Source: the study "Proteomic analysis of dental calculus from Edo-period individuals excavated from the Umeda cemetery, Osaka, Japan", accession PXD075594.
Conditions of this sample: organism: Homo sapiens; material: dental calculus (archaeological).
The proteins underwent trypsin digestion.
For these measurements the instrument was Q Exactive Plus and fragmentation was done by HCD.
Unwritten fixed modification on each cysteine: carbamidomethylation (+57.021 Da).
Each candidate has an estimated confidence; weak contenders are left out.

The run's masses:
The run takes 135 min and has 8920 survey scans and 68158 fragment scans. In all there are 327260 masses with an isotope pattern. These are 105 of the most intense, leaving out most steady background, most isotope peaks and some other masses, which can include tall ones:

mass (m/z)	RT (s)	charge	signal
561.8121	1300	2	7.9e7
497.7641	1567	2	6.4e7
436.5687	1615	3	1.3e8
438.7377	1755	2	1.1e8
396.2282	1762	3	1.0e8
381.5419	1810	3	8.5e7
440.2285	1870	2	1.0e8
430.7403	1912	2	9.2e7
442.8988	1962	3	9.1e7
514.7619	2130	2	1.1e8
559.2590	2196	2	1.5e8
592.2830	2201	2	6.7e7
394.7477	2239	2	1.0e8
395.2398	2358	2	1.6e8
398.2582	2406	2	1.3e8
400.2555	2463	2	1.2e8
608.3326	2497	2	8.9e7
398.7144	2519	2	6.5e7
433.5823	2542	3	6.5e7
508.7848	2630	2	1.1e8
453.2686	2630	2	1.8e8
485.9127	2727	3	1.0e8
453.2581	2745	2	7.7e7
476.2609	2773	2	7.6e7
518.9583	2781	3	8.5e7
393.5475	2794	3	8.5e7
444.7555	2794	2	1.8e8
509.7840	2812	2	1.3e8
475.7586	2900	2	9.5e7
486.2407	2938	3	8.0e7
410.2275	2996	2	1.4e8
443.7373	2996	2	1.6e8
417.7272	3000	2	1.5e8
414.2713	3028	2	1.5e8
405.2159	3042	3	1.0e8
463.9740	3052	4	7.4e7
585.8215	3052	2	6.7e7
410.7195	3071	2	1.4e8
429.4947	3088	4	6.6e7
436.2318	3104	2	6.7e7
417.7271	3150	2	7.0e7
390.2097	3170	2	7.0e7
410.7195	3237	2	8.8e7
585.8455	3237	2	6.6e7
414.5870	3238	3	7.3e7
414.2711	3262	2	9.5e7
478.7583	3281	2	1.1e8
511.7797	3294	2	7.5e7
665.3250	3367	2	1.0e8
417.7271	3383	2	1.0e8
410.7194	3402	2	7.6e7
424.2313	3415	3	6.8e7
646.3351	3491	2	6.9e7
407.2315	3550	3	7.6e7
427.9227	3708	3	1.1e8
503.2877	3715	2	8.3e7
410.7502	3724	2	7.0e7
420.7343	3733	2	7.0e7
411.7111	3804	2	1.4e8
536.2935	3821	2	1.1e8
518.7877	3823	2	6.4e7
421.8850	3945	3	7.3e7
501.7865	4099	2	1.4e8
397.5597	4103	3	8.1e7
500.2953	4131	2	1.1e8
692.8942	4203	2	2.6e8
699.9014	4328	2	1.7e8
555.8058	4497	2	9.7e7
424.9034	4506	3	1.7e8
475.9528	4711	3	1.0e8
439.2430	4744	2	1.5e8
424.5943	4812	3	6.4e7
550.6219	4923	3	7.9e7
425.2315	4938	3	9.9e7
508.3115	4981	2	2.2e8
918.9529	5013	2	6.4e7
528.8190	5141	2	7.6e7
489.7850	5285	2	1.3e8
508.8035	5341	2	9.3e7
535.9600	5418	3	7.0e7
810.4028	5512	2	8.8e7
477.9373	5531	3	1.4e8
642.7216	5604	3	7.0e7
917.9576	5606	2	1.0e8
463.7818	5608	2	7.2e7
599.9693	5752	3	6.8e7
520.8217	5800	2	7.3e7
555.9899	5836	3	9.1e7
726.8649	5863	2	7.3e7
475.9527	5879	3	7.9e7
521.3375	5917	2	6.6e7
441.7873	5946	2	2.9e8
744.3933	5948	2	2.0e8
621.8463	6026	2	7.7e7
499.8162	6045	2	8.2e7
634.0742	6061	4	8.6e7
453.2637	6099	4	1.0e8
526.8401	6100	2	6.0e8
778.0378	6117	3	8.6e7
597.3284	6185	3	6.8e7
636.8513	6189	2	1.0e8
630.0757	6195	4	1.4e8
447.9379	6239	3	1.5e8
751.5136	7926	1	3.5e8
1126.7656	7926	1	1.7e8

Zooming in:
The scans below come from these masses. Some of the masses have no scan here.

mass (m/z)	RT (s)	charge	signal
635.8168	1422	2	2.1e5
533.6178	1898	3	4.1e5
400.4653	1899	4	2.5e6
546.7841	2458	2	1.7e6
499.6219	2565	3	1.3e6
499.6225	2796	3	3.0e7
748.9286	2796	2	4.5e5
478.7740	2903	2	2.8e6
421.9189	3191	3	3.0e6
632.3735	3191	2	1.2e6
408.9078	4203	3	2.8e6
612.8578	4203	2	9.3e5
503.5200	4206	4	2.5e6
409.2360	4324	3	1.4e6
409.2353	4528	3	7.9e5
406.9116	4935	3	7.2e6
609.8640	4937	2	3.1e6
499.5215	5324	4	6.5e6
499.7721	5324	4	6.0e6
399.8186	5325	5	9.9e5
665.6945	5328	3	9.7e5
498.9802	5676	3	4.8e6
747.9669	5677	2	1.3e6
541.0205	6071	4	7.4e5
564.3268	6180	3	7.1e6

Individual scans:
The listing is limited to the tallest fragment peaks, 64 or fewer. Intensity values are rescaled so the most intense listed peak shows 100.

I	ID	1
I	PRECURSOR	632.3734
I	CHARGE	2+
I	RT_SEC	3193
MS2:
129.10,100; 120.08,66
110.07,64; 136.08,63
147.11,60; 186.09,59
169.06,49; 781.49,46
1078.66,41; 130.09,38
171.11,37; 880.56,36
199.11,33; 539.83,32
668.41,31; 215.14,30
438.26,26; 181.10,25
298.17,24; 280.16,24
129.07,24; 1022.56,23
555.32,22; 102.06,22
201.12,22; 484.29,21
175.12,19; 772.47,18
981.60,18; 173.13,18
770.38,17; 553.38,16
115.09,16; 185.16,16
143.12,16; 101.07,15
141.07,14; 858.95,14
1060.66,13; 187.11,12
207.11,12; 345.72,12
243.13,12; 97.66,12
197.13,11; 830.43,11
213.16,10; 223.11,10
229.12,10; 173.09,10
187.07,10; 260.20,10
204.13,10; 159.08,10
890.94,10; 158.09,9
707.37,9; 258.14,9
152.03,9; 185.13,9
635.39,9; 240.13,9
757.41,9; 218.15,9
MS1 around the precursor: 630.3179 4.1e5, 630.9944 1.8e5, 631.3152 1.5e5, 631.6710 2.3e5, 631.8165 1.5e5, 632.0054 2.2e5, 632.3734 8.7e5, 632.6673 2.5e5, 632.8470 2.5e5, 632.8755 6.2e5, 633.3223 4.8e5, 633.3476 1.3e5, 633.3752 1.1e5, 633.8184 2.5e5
Likeliest peptide: GQPTVILAHTVK - 99%
Peak identities:
| m/z | ion |
|---|---|
| 101.07 | Imm-Q |
| 110.07 | Imm-H |
| 129.10 | y(1)-H2O |
| 130.09 | y(1)-NH3 |
| 147.11 | y(1) |
| 158.09 | a(2) |
| 169.06 | b(2)-NH3 |
| 186.09 | b(2) |
| 280.16 | int PTV-H2O |
| 298.17 | int PTV |
| 484.29 | y(4) |
| 539.83 | y(10)++ |
| 555.32 | y(5) |
| 668.41 | y(6) |
| 781.49 | y(7) |
| 880.56 | y(8) |
| 981.60 | y(9) |
| 1060.66 | y(10)-H2O |
| 1078.66 | y(10) |

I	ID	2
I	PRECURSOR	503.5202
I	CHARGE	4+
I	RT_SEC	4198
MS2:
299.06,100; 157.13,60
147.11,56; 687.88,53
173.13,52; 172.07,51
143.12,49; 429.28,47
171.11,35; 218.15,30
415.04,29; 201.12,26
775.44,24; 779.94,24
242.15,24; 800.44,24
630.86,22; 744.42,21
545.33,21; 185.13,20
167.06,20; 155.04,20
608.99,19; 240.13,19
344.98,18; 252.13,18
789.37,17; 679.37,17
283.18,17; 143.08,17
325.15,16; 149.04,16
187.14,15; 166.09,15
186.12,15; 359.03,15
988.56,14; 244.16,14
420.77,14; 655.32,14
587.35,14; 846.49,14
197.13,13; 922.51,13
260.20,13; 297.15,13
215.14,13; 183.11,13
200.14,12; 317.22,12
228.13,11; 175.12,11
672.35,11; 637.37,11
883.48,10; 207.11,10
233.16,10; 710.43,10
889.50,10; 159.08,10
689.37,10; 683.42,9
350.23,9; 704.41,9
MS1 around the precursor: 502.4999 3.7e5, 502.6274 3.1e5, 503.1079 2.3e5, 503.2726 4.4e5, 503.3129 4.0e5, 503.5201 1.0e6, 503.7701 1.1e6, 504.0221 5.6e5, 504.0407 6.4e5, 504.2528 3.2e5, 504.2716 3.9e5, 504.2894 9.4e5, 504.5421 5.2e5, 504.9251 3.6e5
Likeliest peptide: AAGLRTLYAFM(+15.99)YAHPGKK - 90%
Peak identities:
| m/z | ion |
|---|---|
| 143.08 | b(2) |
| 147.11 | y(1) |
| 429.28 | y(4) |
| 637.37 | y(6) |
| 683.42 | b(7) |
| 800.44 | y(7) |
| 846.49 | b(8) |
| 883.48 | y(8)-CH4SO |

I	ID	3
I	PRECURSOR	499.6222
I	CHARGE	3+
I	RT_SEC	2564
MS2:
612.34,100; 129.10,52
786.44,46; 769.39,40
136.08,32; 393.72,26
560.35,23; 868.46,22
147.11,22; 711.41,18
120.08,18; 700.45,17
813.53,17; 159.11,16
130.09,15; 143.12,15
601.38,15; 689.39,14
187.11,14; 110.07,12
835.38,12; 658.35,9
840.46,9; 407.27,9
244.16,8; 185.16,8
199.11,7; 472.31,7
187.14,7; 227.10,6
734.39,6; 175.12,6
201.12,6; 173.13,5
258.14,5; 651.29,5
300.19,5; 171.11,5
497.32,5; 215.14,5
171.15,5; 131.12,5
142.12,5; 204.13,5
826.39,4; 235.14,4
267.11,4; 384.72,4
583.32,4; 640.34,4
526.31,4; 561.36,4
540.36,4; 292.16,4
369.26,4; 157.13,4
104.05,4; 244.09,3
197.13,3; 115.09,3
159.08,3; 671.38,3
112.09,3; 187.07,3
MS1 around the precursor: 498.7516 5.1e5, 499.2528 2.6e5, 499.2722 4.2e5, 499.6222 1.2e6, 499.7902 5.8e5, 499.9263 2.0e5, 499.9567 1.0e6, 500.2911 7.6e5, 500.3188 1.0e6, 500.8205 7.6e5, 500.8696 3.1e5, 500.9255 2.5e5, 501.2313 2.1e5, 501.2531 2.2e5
Likeliest peptide: RIVAGDVPESLRGK - 99%
Peak identities:
| m/z | ion |
|---|---|
| 112.09 | Imm-R-NH3 |
| 129.10 | y(1)-H2O |
| 130.09 | y(1)-NH3 |
| 147.11 | y(1) |
| 187.11 | y(2)-NH3 |
| 204.13 | y(2) |
| 244.09 | int AGD |
| 369.26 | b(3) |
| 384.72 | y(7)-H2O++ |
| 393.72 | y(7)++ |
| 497.32 | b(5) |
| 560.35 | y(5) |
| 583.32 | int PESLR |
| 612.34 | b(6) |
| 640.34 | int PESLRG |
| 671.38 | y(6)-H2O |
| 689.39 | y(6) |
| 711.41 | b(7) |
| 786.44 | y(7) |

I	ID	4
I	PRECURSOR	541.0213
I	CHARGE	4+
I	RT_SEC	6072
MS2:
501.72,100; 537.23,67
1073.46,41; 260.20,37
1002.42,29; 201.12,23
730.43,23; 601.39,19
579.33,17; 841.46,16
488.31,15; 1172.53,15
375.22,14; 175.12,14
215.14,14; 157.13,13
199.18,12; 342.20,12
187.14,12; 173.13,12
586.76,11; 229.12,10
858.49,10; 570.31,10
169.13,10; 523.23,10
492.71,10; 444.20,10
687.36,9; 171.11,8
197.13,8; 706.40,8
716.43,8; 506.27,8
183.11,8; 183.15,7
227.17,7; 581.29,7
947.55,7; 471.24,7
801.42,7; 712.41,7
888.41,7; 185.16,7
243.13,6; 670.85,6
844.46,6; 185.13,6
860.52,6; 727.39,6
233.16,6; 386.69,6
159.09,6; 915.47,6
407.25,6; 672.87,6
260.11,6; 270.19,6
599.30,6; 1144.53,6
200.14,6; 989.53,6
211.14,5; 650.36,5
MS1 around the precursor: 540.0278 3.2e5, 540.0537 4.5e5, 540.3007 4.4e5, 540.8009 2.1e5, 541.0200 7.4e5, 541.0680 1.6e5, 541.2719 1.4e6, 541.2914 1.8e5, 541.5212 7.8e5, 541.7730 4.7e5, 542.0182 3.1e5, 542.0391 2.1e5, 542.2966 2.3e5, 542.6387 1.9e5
Likeliest peptide: LRHYSDDDAVMQELLDIK - 99%
Peak identities:
| m/z | ion |
|---|---|
| 171.11 | int AV |
| 199.18 | int LL-CO |
| 201.12 | int LD-CO |
| 215.14 | int EL-CO |
| 227.17 | int LL |
| 229.12 | int LD |
| 243.13 | int EL |
| 260.11 | int MQ |
| 260.20 | y(2) |
| 270.19 | b(2) |
| 342.20 | int LLD |
| 375.22 | y(3) |
| 386.69 | b(6)++ |
| 407.25 | b(3) |
| 444.20 | b(7)++ |
| 471.24 | int ELLD |
| 488.31 | y(4) |
| 492.71 | b(8)-H2O++ |
| 501.72 | b(8)++ |
| 537.23 | b(9)++ |
| 570.31 | b(4) |
| 586.76 | b(10)++ |
| 601.39 | y(5) |
| 712.41 | y(6)-H2O |
| 730.43 | y(6) |
| 841.46 | y(7)-NH3 |
| 858.49 | y(7) |
| 989.53 | y(8) |
| 1002.42 | b(8) |
| 1073.46 | b(9) |
| 1144.53 | a(10) |
| 1172.53 | b(10) |

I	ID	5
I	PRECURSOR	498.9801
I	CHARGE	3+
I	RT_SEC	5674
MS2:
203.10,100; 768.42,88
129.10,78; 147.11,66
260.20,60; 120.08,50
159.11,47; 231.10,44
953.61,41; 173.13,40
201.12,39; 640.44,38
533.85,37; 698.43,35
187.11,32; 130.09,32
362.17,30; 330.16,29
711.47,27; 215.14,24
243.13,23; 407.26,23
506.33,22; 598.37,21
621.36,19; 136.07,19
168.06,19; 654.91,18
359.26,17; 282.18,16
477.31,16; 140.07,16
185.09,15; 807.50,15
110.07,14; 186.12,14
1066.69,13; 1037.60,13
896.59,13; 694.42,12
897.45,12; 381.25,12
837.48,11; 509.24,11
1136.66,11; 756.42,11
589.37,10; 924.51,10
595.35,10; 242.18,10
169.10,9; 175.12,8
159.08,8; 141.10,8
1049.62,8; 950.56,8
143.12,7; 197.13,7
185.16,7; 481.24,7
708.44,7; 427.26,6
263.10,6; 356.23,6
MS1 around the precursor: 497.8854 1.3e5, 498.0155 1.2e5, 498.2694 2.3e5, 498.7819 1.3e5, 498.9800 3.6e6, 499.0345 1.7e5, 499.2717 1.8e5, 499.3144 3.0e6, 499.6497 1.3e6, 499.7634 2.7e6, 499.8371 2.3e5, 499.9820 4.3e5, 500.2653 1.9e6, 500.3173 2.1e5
Likeliest peptide: VSLELGGKAPAIVLK - 99%
Peak identities:
| m/z | ion |
|---|---|
| 129.10 | y(1)-H2O |
| 130.09 | y(1)-NH3 |
| 147.11 | y(1) |
| 159.11 | a(2) |
| 169.10 | b(2)-H2O |
| 187.11 | b(2) |
| 242.18 | y(2)-H2O |
| 260.20 | y(2) |
| 282.18 | b(3)-H2O |
| 330.16 | int SLE |
| 356.23 | int LGGK |
| 359.26 | y(3) |
| 381.25 | int PAIV |
| 477.31 | y(10)++ |
| 533.85 | y(11)++ |
| 589.37 | y(12)-H2O++ |
| 598.37 | y(12)++ |
| 640.44 | y(6) |
| 654.91 | y(13)++ |
| 698.43 | y(14)++ |
| 711.47 | y(7) |
| 837.48 | b(9)-H2O |
| 896.59 | y(9) |
| 953.61 | y(10) |
| 1066.69 | y(11) |
| 1136.66 | b(12) |

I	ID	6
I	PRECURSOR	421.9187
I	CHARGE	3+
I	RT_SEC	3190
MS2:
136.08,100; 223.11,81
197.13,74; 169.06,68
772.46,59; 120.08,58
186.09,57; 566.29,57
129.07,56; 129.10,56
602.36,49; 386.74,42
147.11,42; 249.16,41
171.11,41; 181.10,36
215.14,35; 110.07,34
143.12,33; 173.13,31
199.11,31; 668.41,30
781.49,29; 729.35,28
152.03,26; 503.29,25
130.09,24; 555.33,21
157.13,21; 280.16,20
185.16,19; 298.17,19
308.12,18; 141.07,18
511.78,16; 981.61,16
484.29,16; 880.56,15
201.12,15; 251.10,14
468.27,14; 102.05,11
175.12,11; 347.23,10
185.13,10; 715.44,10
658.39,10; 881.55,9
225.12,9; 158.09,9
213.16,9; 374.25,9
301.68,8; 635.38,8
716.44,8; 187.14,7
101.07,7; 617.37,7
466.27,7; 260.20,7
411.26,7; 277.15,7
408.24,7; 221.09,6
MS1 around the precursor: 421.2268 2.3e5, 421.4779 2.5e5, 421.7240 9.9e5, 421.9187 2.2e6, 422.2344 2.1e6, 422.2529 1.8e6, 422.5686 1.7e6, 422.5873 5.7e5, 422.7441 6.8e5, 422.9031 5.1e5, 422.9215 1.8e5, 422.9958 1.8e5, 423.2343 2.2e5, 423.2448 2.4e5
Same neutral mass as scan 1, in a different charge state and at about the same time. The peaks in common include scan 1's b(2), y(1), y(4), y(5), y(6), y(7), y(8) and y(9).
Likeliest peptide: GQPTVILAHTVK - 99%
Peak identities:
| m/z | ion |
|---|---|
| 101.07 | Imm-Q |
| 110.07 | Imm-H |
| 129.10 | y(1)-H2O |
| 130.09 | y(1)-NH3 |
| 147.11 | y(1) |
| 158.09 | a(2) |
| 169.06 | b(2)-NH3 |
| 186.09 | b(2) |
| 280.16 | int PTV-H2O |
| 298.17 | int PTV |
| 347.23 | y(3) |
| 411.26 | int PTVI |
| 466.27 | y(4)-H2O |
| 484.29 | y(4) |
| 555.33 | y(5) |
| 668.41 | y(6) |
| 781.49 | y(7) |
| 880.56 | y(8) |
| 981.61 | y(9) |
Likely co-fragmented peptide: EISYGLVERAK/3 at m/z 422.24, with y(3) 374.25, y(4) 503.29, y(5) 602.36, y(6) 715.44, y(7) 772.46

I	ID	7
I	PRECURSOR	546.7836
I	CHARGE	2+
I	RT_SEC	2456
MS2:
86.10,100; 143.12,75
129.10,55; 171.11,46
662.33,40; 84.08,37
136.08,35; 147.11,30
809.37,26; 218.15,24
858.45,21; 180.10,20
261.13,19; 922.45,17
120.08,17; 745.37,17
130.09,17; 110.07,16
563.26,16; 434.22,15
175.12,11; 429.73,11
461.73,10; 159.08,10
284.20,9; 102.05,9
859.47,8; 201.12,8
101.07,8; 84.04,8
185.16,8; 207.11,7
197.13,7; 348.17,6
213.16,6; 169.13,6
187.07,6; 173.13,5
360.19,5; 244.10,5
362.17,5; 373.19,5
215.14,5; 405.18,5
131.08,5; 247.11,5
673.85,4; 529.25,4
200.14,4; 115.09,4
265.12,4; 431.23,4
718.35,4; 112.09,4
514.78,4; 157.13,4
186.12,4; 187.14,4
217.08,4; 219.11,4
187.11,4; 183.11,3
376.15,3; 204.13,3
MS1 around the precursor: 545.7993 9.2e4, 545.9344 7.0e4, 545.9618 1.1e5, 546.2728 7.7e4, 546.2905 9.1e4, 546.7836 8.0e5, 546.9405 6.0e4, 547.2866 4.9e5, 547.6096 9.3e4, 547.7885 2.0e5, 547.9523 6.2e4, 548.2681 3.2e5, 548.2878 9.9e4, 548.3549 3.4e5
Likeliest peptide: AVLM(+15.99)VESEAK - 99%
Peak identities:
| m/z | ion |
|---|---|
| 84.04 | Imm-E-H2O |
| 84.08 | Imm-K-NH3 |
| 86.10 | Imm-L/I |
| 102.05 | Imm-E |
| 129.10 | y(1)-H2O |
| 130.09 | y(1)-NH3 |
| 143.12 | a(2) |
| 147.11 | y(1) |
| 171.11 | b(2) |
| 185.16 | int VL-CO |
| 200.14 | y(2)-H2O |
| 201.12 | y(2)-NH3 |
| 213.16 | int VL |
| 217.08 | int ES |
| 218.15 | y(2) |
| 219.11 | int M(+15.99)V-CO |
| 247.11 | int M(+15.99)V |
| 261.13 | int LM(+15.99) |
| 284.20 | b(3) |
| 360.19 | int VLM(+15.99) |
| 373.19 | y(7)-CH4SO++ |
| 376.15 | int M(+15.99)VE |
| 405.18 | y(7)++ |
| 429.73 | y(8)-CH4SO++ |
| 431.23 | b(4) |
| 434.22 | y(4) |
| 461.73 | y(8)++ |
| 514.78 | parent-CH4SO++ |
| 563.26 | y(5) |
| 662.33 | y(6) |
| 745.37 | y(7)-CH4SO |
| 809.37 | y(7) |
| 858.45 | y(8)-CH4SO |
| 922.45 | y(8) |

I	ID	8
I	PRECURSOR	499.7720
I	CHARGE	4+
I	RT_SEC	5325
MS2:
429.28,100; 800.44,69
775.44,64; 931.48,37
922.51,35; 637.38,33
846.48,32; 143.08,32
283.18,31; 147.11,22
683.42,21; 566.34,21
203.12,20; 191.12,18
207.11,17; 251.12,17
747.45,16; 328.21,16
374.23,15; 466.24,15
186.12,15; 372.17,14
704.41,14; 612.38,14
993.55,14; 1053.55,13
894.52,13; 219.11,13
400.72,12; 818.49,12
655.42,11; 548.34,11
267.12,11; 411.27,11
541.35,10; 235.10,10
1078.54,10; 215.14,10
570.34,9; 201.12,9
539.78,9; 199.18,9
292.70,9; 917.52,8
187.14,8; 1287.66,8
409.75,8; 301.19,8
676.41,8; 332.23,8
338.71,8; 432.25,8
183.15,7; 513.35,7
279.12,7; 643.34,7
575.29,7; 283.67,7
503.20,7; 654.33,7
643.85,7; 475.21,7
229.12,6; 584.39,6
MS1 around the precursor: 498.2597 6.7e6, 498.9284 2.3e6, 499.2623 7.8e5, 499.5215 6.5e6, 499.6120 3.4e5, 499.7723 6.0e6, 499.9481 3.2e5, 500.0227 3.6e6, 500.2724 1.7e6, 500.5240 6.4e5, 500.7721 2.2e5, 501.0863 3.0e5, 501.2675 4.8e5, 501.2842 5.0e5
Likeliest peptide: AAGLRTLYAFMYAHPGKK at M+1 - 99%
Peak identities:
| m/z | ion |
|---|---|
| 143.08 | b(2) |
| 147.11 | y(1) |
| 186.12 | int GK |
| 187.14 | int TL-CO |
| 191.12 | int AF-CO |
| 215.14 | int TL |
| 219.11 | int AF |
| 251.12 | int FM-CO |
| 279.12 | int FM |
| 283.18 | int PGK |
| 283.67 | y(5)++ |
| 332.23 | y(3) |
| 372.17 | int YAH |
| 400.72 | y(7)++ |
| 411.27 | y(4)-H2O |
| 429.28 | y(4) |
| 466.24 | y(8)++ |
| 503.20 | int MYAH |
| 539.78 | y(9)++ |
| 566.34 | y(5) |
| 570.34 | b(6) |
| 575.29 | y(10)++ |
| 637.38 | y(6) |
| 655.42 | a(7) |
| 683.42 | b(7) |
| 800.44 | y(7) |
| 818.49 | a(8) |
| 846.48 | b(8) |
| 917.52 | b(9) |
| 931.48 | y(8) |
| 1078.54 | y(9) |

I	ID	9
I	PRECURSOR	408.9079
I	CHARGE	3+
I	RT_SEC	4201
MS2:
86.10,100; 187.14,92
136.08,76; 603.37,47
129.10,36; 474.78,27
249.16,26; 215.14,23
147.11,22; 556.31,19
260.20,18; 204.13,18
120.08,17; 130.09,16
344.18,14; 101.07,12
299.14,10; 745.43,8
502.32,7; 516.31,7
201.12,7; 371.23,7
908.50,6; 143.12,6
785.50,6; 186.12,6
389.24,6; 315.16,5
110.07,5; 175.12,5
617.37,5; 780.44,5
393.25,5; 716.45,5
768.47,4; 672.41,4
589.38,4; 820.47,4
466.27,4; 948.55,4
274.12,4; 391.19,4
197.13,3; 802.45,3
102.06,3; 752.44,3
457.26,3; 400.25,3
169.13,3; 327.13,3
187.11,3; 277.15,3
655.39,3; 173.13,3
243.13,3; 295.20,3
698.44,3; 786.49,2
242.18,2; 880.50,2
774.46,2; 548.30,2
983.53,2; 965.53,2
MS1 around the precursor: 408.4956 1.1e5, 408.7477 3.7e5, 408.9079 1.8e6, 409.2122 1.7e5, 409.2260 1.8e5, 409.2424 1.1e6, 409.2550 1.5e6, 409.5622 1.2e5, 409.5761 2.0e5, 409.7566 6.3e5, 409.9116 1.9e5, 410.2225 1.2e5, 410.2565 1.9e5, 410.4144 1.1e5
Likeliest peptide: LYYLRALQGK - 99%
Peak identities:
| m/z | ion |
|---|---|
| 86.10 | Imm-L/I |
| 101.07 | Imm-Q |
| 129.10 | y(1)-H2O |
| 130.09 | y(1)-NH3 |
| 136.08 | Imm-Y |
| 147.11 | y(1) |
| 186.12 | y(2)-H2O |
| 187.11 | y(2)-NH3 |
| 204.13 | y(2) |
| 249.16 | a(2) |
| 277.15 | b(2) |
| 299.14 | int YY-CO |
| 315.16 | y(3)-NH3 |
| 327.13 | int YY |
| 393.25 | y(7)++ |
| 466.27 | y(8)-NH3++ |
| 474.78 | y(8)++ |
| 516.31 | y(5) |
| 556.31 | y(9)++ |
| 655.39 | y(6)-NH3 |
| 672.41 | y(6) |
| 752.44 | a(6) |
| 768.47 | y(7)-NH3 |
| 780.44 | b(6) |
| 785.50 | y(7) |
| 948.55 | y(8) |

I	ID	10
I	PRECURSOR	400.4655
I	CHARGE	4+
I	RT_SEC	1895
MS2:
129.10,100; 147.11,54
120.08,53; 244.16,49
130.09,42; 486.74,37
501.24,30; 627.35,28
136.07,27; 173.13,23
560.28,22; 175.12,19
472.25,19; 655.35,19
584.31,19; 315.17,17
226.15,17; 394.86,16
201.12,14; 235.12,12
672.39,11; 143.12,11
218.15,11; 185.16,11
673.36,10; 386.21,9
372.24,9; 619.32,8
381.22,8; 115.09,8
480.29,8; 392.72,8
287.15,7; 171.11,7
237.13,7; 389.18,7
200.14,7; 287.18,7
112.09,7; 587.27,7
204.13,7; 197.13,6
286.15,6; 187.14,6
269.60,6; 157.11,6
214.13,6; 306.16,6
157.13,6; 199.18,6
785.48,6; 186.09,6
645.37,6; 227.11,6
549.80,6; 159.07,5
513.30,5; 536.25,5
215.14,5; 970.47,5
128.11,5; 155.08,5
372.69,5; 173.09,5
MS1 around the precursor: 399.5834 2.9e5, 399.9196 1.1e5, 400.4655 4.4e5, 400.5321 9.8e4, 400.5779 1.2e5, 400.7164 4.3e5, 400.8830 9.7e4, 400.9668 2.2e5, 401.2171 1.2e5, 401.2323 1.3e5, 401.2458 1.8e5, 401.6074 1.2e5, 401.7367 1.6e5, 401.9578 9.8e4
Likeliest peptide: RGTAN(+0.98)SRIN(+0.98)FVHPK - 99%
Peak identities:
| m/z | ion |
|---|---|
| 112.09 | Imm-R-NH3 |
| 120.08 | Imm-F |
| 129.10 | y(1)-H2O |
| 130.09 | y(1)-NH3 |
| 147.11 | y(1) |
| 155.08 | int TA-H2O |
| 159.07 | int GT |
| 173.09 | int TA |
| 214.13 | b(2) |
| 226.15 | y(2)-H2O |
| 235.12 | int HP |
| 237.13 | int VH |
| 244.16 | y(2) |
| 287.18 | a(3) |
| 315.17 | b(3) |
| 372.69 | b(7)++ |
| 381.22 | y(3) |
| 386.21 | b(4) |
| 472.25 | int N(+0.98)SRI |
| 480.29 | y(4) |
| 486.74 | b(9)++ |
| 501.24 | b(5) |
| 549.80 | y(9)++ |
| 560.28 | b(10)++ |
| 627.35 | y(5) |

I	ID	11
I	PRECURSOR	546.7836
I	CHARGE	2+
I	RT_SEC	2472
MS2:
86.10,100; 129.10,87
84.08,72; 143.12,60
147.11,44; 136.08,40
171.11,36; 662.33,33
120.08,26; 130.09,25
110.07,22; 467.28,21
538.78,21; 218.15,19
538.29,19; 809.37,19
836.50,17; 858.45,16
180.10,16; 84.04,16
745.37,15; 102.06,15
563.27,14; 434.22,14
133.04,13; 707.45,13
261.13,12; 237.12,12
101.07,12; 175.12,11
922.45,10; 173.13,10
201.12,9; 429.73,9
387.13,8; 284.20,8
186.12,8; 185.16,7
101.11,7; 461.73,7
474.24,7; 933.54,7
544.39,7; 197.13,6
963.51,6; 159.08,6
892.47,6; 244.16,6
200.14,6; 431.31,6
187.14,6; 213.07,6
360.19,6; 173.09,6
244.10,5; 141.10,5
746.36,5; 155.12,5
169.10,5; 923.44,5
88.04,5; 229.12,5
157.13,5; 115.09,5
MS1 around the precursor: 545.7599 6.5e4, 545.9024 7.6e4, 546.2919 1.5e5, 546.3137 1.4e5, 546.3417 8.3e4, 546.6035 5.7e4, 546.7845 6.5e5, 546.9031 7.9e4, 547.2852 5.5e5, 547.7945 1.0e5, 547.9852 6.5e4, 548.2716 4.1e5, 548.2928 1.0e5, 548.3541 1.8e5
Same precursor as scan 7 and at about the same time. The peaks in common include scan 7's y(1), y(2), y(4), y(5), y(6), y(7), y(8) and y(8)++.
Likeliest peptide: AVLM(+15.99)VESEAK - 99%
Peak identities:
| m/z | ion |
|---|---|
| 84.04 | Imm-E-H2O |
| 84.08 | Imm-K-NH3 |
| 86.10 | Imm-L/I |
| 101.11 | Imm-K |
| 102.06 | Imm-E |
| 129.10 | y(1)-H2O |
| 130.09 | y(1)-NH3 |
| 143.12 | a(2) |
| 147.11 | y(1) |
| 171.11 | b(2) |
| 200.14 | y(2)-H2O |
| 201.12 | y(2)-NH3 |
| 218.15 | y(2) |
| 284.20 | b(3) |
| 360.19 | int VLM(+15.99) |
| 429.73 | y(8)-CH4SO++ |
| 434.22 | y(4) |
| 461.73 | y(8)++ |
| 563.27 | y(5) |
| 662.33 | y(6) |
| 745.37 | y(7)-CH4SO |
| 809.37 | y(7) |
| 858.45 | y(8)-CH4SO |
| 922.45 | y(8) |

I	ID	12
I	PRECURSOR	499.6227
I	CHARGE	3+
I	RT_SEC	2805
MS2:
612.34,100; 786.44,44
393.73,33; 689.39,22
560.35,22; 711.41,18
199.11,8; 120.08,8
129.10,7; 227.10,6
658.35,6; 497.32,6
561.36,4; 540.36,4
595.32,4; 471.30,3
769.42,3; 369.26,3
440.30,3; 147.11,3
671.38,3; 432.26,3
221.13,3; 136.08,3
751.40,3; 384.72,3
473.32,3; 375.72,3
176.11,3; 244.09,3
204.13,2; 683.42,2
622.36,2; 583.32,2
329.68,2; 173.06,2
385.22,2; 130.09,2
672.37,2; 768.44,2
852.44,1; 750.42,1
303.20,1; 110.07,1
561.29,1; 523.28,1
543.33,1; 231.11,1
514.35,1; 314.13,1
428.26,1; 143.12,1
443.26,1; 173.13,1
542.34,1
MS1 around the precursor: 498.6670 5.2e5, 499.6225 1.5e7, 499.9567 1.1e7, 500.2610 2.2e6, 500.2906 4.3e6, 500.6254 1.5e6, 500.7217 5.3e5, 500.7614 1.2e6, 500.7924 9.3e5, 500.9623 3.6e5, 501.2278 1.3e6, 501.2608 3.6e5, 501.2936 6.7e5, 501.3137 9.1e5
The same precursor as scan 3, but 4 min later. Recurring here: that scan's b(6), b(7), y(1), y(2), y(5), y(6), y(7) and y(7)++.
Likeliest peptide: RIVAGDVPESLRGK - 99%
Peak identities:
| m/z | ion |
|---|---|
| 129.10 | y(1)-H2O |
| 130.09 | y(1)-NH3 |
| 147.11 | y(1) |
| 173.06 | int GD |
| 199.11 | int PE-CO |
| 204.13 | y(2) |
| 227.10 | int PE |
| 244.09 | int AGD |
| 314.13 | int PES |
| 369.26 | b(3) |
| 384.72 | y(7)-H2O++ |
| 385.22 | y(7)-NH3++ |
| 393.73 | y(7)++ |
| 440.30 | b(4) |
| 443.26 | y(8)++ |
| 473.32 | y(4) |
| 497.32 | b(5) |
| 542.34 | y(5)-H2O |
| 560.35 | y(5) |
| 583.32 | int PESLR |
| 595.32 | b(6)-NH3 |
| 612.34 | b(6) |
| 671.38 | y(6)-H2O |
| 683.42 | a(7) |
| 689.39 | y(6) |
| 711.41 | b(7) |
| 768.44 | y(7)-H2O |
| 769.42 | y(7)-NH3 |
| 786.44 | y(7) |

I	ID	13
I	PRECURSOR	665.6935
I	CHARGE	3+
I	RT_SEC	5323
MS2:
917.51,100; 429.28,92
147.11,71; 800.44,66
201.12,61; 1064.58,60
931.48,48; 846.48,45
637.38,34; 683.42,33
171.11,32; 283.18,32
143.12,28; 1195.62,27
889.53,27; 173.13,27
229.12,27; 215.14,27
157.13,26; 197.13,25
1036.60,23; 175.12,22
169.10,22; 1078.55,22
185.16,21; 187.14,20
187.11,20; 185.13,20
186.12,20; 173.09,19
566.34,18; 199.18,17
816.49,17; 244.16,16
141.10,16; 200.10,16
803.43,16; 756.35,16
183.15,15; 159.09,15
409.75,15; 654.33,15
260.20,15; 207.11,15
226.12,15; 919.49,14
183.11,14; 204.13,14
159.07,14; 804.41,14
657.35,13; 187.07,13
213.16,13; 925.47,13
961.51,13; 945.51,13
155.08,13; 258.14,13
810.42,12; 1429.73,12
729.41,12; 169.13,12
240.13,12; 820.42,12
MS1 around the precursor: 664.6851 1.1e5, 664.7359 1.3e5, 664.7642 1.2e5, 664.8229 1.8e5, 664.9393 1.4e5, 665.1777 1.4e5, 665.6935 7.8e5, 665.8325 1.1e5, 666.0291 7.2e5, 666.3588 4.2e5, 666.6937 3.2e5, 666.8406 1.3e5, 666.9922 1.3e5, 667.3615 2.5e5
Relative to scan 2, the neutral mass is about 15.99 Da lighter. Recurring here: that scan's b(7), b(8), y(1), y(4), y(6) and y(7).
Likeliest peptide: AAGLRTLYAFMYAHPGKK - 99%
Peak identities:
| m/z | ion |
|---|---|
| 143.12 | int GL-CO |
| 147.11 | y(1) |
| 155.08 | int PG |
| 171.11 | int GL |
| 186.12 | int GK |
| 187.14 | int TL-CO |
| 197.13 | int TL-H2O |
| 200.10 | b(3) |
| 215.14 | int TL |
| 283.18 | int PGK |
| 429.28 | y(4) |
| 566.34 | y(5) |
| 637.38 | y(6) |
| 683.42 | b(7) |
| 800.44 | y(7) |
| 846.48 | b(8) |
| 889.53 | a(9) |
| 917.51 | b(9) |
| 931.48 | y(8) |
| 1036.60 | a(10) |
| 1064.58 | b(10) |
| 1078.55 | y(9) |
| 1195.62 | b(11) |
| 1429.73 | b(13) |

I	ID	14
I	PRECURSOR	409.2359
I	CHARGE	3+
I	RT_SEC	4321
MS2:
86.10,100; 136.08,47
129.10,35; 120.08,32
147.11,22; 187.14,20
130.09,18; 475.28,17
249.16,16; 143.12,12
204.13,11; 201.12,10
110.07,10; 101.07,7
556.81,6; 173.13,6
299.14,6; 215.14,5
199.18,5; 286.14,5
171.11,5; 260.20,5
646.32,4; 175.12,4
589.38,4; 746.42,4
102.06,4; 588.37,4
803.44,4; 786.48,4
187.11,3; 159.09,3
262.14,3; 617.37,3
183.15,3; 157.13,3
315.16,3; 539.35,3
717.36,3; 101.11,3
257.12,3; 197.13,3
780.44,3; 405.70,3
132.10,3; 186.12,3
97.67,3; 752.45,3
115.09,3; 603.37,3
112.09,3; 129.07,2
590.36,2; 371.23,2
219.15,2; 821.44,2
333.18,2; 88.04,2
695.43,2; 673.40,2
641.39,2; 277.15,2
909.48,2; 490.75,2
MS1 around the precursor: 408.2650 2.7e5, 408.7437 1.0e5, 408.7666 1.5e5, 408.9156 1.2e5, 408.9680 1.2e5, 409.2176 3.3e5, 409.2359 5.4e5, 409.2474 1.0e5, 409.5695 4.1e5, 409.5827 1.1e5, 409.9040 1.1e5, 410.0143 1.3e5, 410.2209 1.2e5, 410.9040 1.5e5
Against scan 9, this peptide measures about 0.98 Da heavier. Recurring here: scan 9's b(2), b(6), y(1) and y(2). Moved by the same mass, divided by the ion's charge: that scan's y(6) to 673.40, y(7) to 786.48, y(8)++ to 475.28, y(9)++ to 556.81.
Likeliest peptide: LYYLRALQ(+0.98)GK - 99%
Peak identities:
| m/z | ion |
|---|---|
| 86.10 | Imm-L/I |
| 101.11 | Imm-K |
| 112.09 | Imm-R-NH3 |
| 129.10 | y(1)-H2O |
| 130.09 | y(1)-NH3 |
| 136.08 | Imm-Y |
| 147.11 | y(1) |
| 186.12 | y(2)-H2O |
| 187.11 | y(2)-NH3 |
| 204.13 | y(2) |
| 249.16 | a(2) |
| 277.15 | b(2) |
| 315.16 | y(3)-H2O |
| 333.18 | y(3) |
| 475.28 | y(8)++ |
| 556.81 | y(9)++ |
| 673.40 | y(6) |
| 752.45 | a(6) |
| 780.44 | b(6) |
| 786.48 | y(7) |

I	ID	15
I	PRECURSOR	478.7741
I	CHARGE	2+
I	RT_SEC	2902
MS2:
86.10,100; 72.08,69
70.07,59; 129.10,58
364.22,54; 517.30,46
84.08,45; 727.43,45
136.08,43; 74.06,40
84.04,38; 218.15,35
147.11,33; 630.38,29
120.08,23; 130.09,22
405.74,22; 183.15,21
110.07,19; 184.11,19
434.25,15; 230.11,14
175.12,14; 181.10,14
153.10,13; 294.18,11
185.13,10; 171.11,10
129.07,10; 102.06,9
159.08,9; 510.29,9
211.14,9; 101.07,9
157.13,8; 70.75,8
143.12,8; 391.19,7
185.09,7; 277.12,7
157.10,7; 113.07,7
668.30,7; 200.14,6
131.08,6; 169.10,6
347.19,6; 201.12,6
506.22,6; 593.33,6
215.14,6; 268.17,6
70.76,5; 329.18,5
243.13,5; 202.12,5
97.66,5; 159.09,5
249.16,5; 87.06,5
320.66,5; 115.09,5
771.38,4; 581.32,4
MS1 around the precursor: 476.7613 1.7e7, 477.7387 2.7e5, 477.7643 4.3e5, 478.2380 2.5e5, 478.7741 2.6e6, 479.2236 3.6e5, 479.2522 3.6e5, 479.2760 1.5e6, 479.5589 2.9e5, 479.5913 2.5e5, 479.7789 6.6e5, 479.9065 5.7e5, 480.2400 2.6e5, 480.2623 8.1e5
Likeliest peptide: AGTPLGLEAK - 99%
Peak identities:
| m/z | ion |
|---|---|
| 70.07 | Imm-P |
| 74.06 | Imm-T |
| 84.04 | Imm-E-H2O |
| 84.08 | Imm-K-NH3 |
| 86.10 | Imm-L/I |
| 101.07 | a(2) |
| 102.06 | Imm-E |
| 129.07 | b(2) |
| 129.10 | y(1)-H2O |
| 130.09 | y(1)-NH3 |
| 131.08 | int GT-CO |
| 143.12 | int LG-CO |
| 147.11 | y(1) |
| 159.08 | int GT |
| 171.11 | int LG |
| 183.15 | int PL-CO |
| 200.14 | y(2)-H2O |
| 201.12 | y(2)-NH3 |
| 202.12 | a(3) |
| 211.14 | int PL |
| 215.14 | int LE-CO |
| 218.15 | y(2) |
| 230.11 | b(3) |
| 243.13 | int LE |
| 268.17 | int PLG |
| 329.18 | y(3)-H2O |
| 347.19 | y(3) |
| 364.22 | y(7)++ |
| 405.74 | y(8)-H2O++ |
| 434.25 | y(9)-H2O++ |
| 510.29 | int PLGLE |
| 517.30 | y(5) |
| 630.38 | y(6) |
| 727.43 | y(7) |

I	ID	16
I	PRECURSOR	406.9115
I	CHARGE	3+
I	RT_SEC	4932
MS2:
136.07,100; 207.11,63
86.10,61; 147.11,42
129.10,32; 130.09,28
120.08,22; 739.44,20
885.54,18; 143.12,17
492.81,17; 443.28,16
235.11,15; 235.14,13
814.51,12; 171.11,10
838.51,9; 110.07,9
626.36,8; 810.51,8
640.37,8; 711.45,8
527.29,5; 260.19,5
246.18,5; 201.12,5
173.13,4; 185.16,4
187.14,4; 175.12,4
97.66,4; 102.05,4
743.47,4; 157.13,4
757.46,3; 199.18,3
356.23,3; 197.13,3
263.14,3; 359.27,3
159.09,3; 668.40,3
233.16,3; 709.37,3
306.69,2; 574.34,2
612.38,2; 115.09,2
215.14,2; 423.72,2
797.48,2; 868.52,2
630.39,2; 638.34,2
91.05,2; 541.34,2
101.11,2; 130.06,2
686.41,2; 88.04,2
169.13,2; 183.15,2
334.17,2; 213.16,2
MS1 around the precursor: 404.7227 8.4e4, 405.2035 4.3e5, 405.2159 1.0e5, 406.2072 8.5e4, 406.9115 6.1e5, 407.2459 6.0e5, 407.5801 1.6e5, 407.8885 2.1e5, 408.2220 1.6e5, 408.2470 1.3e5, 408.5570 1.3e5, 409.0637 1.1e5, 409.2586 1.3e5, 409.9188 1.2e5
Likeliest peptide: AYVAALRDLVK - 99%
Peak identities:
| m/z | ion |
|---|---|
| 86.10 | Imm-L/I |
| 88.04 | Imm-D |
| 101.11 | Imm-K |
| 129.10 | y(1)-H2O |
| 130.09 | y(1)-NH3 |
| 136.07 | Imm-Y |
| 143.12 | int VA-CO |
| 147.11 | y(1) |
| 171.11 | int VA |
| 185.16 | int LV-CO |
| 207.11 | a(2) |
| 213.16 | int LV |
| 235.11 | b(2) |
| 235.14 | int YV-CO |
| 246.18 | y(2) |
| 263.14 | int YV |
| 306.69 | y(5)-H2O++ |
| 334.17 | b(3) |
| 359.27 | y(3) |
| 443.28 | y(8)++ |
| 492.81 | y(9)++ |
| 574.34 | y(10)++ |
| 612.38 | y(5)-H2O |
| 630.39 | y(5) |
| 743.47 | y(6) |
| 797.48 | y(7)-NH3 |
| 814.51 | y(7) |
| 868.52 | y(8)-NH3 |
| 885.54 | y(8) |

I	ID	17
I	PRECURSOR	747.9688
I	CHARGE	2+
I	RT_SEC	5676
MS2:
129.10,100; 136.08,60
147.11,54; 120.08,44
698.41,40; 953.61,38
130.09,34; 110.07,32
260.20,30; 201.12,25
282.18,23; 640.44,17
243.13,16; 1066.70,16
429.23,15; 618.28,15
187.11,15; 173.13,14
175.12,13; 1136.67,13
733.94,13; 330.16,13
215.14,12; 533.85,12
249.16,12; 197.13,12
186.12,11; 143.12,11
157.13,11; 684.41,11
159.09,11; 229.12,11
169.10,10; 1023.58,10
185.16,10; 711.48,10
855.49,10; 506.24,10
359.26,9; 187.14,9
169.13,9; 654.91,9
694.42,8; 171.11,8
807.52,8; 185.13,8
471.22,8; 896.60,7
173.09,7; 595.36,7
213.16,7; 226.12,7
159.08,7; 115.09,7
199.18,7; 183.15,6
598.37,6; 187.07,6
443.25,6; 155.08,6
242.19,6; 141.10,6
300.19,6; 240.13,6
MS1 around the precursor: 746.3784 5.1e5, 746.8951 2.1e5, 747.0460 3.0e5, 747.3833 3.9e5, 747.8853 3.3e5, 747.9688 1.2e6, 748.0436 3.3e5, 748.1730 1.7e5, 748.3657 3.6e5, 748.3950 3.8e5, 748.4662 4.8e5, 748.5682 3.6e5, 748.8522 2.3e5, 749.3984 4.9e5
The same neutral mass as scan 5, at another charge and at about the same time. The peaks in common include that scan's y(6), y(7), y(9), y(10), y(11), y(11)++, y(12)++ and y(13)++.
Likeliest peptide: VSLELGGKAPAIVLK - 99%
Peak identities:
| m/z | ion |
|---|---|
| 129.10 | y(1)-H2O |
| 130.09 | y(1)-NH3 |
| 147.11 | y(1) |
| 169.10 | b(2)-H2O |
| 187.11 | b(2) |
| 240.13 | int APA |
| 242.19 | y(2)-H2O |
| 260.20 | y(2) |
| 282.18 | b(3)-H2O |
| 300.19 | b(3) |
| 330.16 | int SLE |
| 359.26 | y(3) |
| 429.23 | b(4) |
| 443.25 | int SLEL |
| 533.85 | y(11)++ |
| 598.37 | y(12)++ |
| 640.44 | y(6) |
| 654.91 | y(13)++ |
| 711.48 | y(7) |
| 855.49 | b(9) |
| 896.60 | y(9) |
| 953.61 | y(10) |
| 1023.58 | b(11) |
| 1066.70 | y(11) |
| 1136.67 | b(12) |

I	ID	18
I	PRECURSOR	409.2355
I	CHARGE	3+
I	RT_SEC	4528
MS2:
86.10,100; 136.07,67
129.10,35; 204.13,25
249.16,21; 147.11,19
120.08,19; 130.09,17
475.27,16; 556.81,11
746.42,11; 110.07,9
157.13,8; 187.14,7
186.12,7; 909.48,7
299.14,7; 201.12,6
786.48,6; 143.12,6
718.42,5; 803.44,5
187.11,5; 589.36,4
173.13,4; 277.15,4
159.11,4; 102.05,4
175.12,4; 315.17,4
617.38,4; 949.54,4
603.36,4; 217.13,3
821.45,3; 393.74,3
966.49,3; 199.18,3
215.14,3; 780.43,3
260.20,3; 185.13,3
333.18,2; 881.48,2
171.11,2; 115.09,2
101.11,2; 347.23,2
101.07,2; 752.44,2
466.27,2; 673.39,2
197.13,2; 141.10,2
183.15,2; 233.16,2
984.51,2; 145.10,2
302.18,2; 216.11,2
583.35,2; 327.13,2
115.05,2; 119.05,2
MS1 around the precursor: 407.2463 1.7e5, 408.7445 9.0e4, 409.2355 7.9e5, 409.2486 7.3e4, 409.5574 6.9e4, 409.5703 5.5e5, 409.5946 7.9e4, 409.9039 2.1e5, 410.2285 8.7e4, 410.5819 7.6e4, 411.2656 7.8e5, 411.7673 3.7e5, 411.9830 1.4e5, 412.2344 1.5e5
The same precursor as scan 14, but 3 min later. Shared peaks include that scan's b(6), y(1), y(2), y(3), y(6), y(7), y(8)++ and y(9)++.
Likeliest peptide: LYYLRALQ(+0.98)GK - 99%
Peak identities:
| m/z | ion |
|---|---|
| 86.10 | Imm-L/I |
| 101.11 | Imm-K |
| 129.10 | y(1)-H2O |
| 130.09 | y(1)-NH3 |
| 136.07 | Imm-Y |
| 147.11 | y(1) |
| 157.13 | int AL-CO |
| 185.13 | int AL |
| 186.12 | y(2)-H2O |
| 187.11 | y(2)-NH3 |
| 204.13 | y(2) |
| 249.16 | a(2) |
| 277.15 | b(2) |
| 299.14 | int YY-CO |
| 315.17 | y(3)-H2O |
| 327.13 | int YY |
| 333.18 | y(3) |
| 393.74 | y(7)++ |
| 475.27 | y(8)++ |
| 556.81 | y(9)++ |
| 673.39 | y(6) |
| 752.44 | a(6) |
| 780.43 | b(6) |
| 786.48 | y(7) |
| 949.54 | y(8) |

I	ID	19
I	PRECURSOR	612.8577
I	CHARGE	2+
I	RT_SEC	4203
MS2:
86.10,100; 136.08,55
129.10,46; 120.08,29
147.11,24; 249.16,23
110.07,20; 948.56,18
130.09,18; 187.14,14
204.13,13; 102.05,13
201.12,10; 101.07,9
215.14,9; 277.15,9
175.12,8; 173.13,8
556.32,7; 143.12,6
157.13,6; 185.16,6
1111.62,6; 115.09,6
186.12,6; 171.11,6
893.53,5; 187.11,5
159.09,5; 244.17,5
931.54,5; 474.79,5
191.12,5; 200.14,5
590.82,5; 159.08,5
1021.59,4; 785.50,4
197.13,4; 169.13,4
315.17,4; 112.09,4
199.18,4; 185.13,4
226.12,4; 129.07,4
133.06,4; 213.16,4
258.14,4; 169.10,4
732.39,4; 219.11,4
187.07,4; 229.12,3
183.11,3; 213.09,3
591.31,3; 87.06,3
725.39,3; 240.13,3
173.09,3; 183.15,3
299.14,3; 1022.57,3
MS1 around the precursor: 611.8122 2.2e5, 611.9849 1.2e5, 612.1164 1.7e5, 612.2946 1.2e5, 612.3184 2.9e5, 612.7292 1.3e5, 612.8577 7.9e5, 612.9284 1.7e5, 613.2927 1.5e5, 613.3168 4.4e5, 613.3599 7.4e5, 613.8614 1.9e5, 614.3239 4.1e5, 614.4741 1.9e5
Same neutral mass as scan 9, at another charge and at about the same time. Shared peaks include that scan's b(2), y(1), y(2), y(7), y(8), y(8)++ and y(9)++.
Likeliest peptide: LYYLRALQGK - 99%
Peak identities:
| m/z | ion |
|---|---|
| 86.10 | Imm-L/I |
| 101.07 | Imm-Q |
| 112.09 | Imm-R-NH3 |
| 129.10 | y(1)-H2O |
| 130.09 | y(1)-NH3 |
| 136.08 | Imm-Y |
| 147.11 | y(1) |
| 157.13 | int AL-CO |
| 185.13 | int AL |
| 186.12 | y(2)-H2O |
| 187.11 | y(2)-NH3 |
| 204.13 | y(2) |
| 249.16 | a(2) |
| 277.15 | b(2) |
| 315.17 | y(3)-NH3 |
| 474.79 | y(8)++ |
| 556.32 | y(9)++ |
| 785.50 | y(7) |
| 893.53 | b(7) |
| 931.54 | y(8)-NH3 |
| 948.56 | y(8) |
| 1021.59 | b(8) |
| 1111.62 | y(9) |

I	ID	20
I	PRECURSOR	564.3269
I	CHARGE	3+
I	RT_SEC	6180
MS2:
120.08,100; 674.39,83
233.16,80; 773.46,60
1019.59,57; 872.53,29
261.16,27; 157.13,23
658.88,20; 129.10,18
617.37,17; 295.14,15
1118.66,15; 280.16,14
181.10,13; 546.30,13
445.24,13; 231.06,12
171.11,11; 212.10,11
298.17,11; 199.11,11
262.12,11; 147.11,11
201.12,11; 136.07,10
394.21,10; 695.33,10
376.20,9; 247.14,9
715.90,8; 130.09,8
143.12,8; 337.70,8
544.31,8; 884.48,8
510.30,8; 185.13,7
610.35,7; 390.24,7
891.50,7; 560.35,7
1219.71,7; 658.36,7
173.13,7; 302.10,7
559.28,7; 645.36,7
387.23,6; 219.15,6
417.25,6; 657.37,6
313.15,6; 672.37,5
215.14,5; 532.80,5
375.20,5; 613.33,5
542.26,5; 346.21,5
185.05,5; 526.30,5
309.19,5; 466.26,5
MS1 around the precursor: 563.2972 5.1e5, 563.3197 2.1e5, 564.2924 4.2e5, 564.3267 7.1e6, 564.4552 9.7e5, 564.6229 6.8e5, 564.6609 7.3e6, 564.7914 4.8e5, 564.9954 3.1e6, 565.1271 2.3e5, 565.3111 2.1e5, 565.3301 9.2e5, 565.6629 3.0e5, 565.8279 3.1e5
Likeliest peptide: LFNPTVFVVGGGISRK - 99%
Peak identities:
| m/z | ion |
|---|---|
| 120.08 | Imm-F |
| 129.10 | y(1)-H2O |
| 130.09 | y(1)-NH3 |
| 143.12 | int GI-CO |
| 147.11 | y(1) |
| 171.11 | int GI |
| 173.13 | int TV-CO |
| 181.10 | int PT-H2O |
| 199.11 | int PT |
| 201.12 | int TV |
| 212.10 | int NP |
| 219.15 | int VF-CO |
| 233.16 | a(2) |
| 247.14 | int VF |
| 261.16 | b(2) |
| 262.12 | int FN |
| 280.16 | int PTV-H2O |
| 295.14 | int NPT-H2O |
| 298.17 | int PTV |
| 309.19 | y(6)++ |
| 313.15 | int NPT |
| 337.70 | y(7)++ |
| 346.21 | int VFV |
| 375.20 | b(3) |
| 387.23 | y(8)++ |
| 390.24 | y(3) |
| 445.24 | int PTVF |
| 510.30 | y(10)++ |
| 544.31 | int PTVFV |
| 560.35 | y(5) |
| 610.35 | y(12)++ |
| 617.37 | y(6) |
| 657.37 | y(7)-NH3 |
| 658.88 | y(13)++ |
| 672.37 | b(6) |
| 674.39 | y(7) |
| 715.90 | y(14)++ |
| 773.46 | y(8) |
| 872.53 | y(9) |
| 1019.59 | y(10) |
| 1118.66 | y(11) |
| 1219.71 | y(12) |

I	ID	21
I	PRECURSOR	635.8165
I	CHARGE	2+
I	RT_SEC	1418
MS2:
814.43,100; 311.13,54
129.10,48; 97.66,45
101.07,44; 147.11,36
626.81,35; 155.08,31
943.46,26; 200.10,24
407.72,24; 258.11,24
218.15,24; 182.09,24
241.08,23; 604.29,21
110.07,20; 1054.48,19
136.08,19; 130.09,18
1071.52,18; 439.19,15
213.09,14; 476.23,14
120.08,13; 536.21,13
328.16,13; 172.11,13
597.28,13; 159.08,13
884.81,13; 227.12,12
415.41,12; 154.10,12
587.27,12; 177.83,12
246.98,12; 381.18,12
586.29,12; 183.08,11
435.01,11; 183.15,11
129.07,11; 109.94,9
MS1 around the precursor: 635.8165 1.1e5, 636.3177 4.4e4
Likeliest peptide: QAQEPIQEEAK - 99%
Peak identities:
| m/z | ion |
|---|---|
| 101.07 | a(1) |
| 129.10 | y(1)-H2O |
| 130.09 | y(1)-NH3 |
| 147.11 | y(1) |
| 172.11 | a(2) |
| 182.09 | b(2)-H2O |
| 183.08 | b(2)-NH3 |
| 200.10 | b(2) |
| 218.15 | y(2) |
| 258.11 | int QE |
| 311.13 | b(3)-NH3 |
| 328.16 | b(3) |
| 407.72 | y(7)++ |
| 439.19 | b(4)-H2O |
| 476.23 | y(4) |
| 587.27 | y(5)-NH3 |
| 597.28 | int PIQEE |
| 604.29 | y(5) |
| 626.81 | parent-H2O++ |
| 814.43 | y(7) |
| 943.46 | y(8) |
| 1071.52 | y(9) |

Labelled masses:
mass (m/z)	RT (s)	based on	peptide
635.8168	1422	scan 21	QAQEPIQEEAK
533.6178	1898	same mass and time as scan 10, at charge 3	RGTAN(+0.98)SRIN(+0.98)FVHPK
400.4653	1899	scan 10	RGTAN(+0.98)SRIN(+0.98)FVHPK
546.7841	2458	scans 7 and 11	AVLM(+15.99)VESEAK
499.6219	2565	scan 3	RIVAGDVPESLRGK
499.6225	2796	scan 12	RIVAGDVPESLRGK
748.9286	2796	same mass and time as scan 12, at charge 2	RIVAGDVPESLRGK
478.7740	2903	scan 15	AGTPLGLEAK
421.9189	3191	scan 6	GQPTVILAHTVK
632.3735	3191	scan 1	GQPTVILAHTVK
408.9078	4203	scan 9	LYYLRALQGK
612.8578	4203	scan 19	LYYLRALQGK
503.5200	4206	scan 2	AAGLRTLYAFM(+15.99)YAHPGKK
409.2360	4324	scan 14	LYYLRALQ(+0.98)GK
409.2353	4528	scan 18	LYYLRALQ(+0.98)GK
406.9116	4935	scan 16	AYVAALRDLVK
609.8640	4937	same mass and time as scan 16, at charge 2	AYVAALRDLVK
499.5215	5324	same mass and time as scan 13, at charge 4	AAGLRTLYAFMYAHPGKK
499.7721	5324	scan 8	AAGLRTLYAFMYAHPGKK at M+1
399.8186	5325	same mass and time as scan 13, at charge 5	AAGLRTLYAFMYAHPGKK
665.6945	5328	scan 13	AAGLRTLYAFMYAHPGKK
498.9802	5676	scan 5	VSLELGGKAPAIVLK
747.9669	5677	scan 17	VSLELGGKAPAIVLK
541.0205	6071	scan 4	LRHYSDDDAVMQELLDIK
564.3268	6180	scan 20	LFNPTVFVVGGGISRK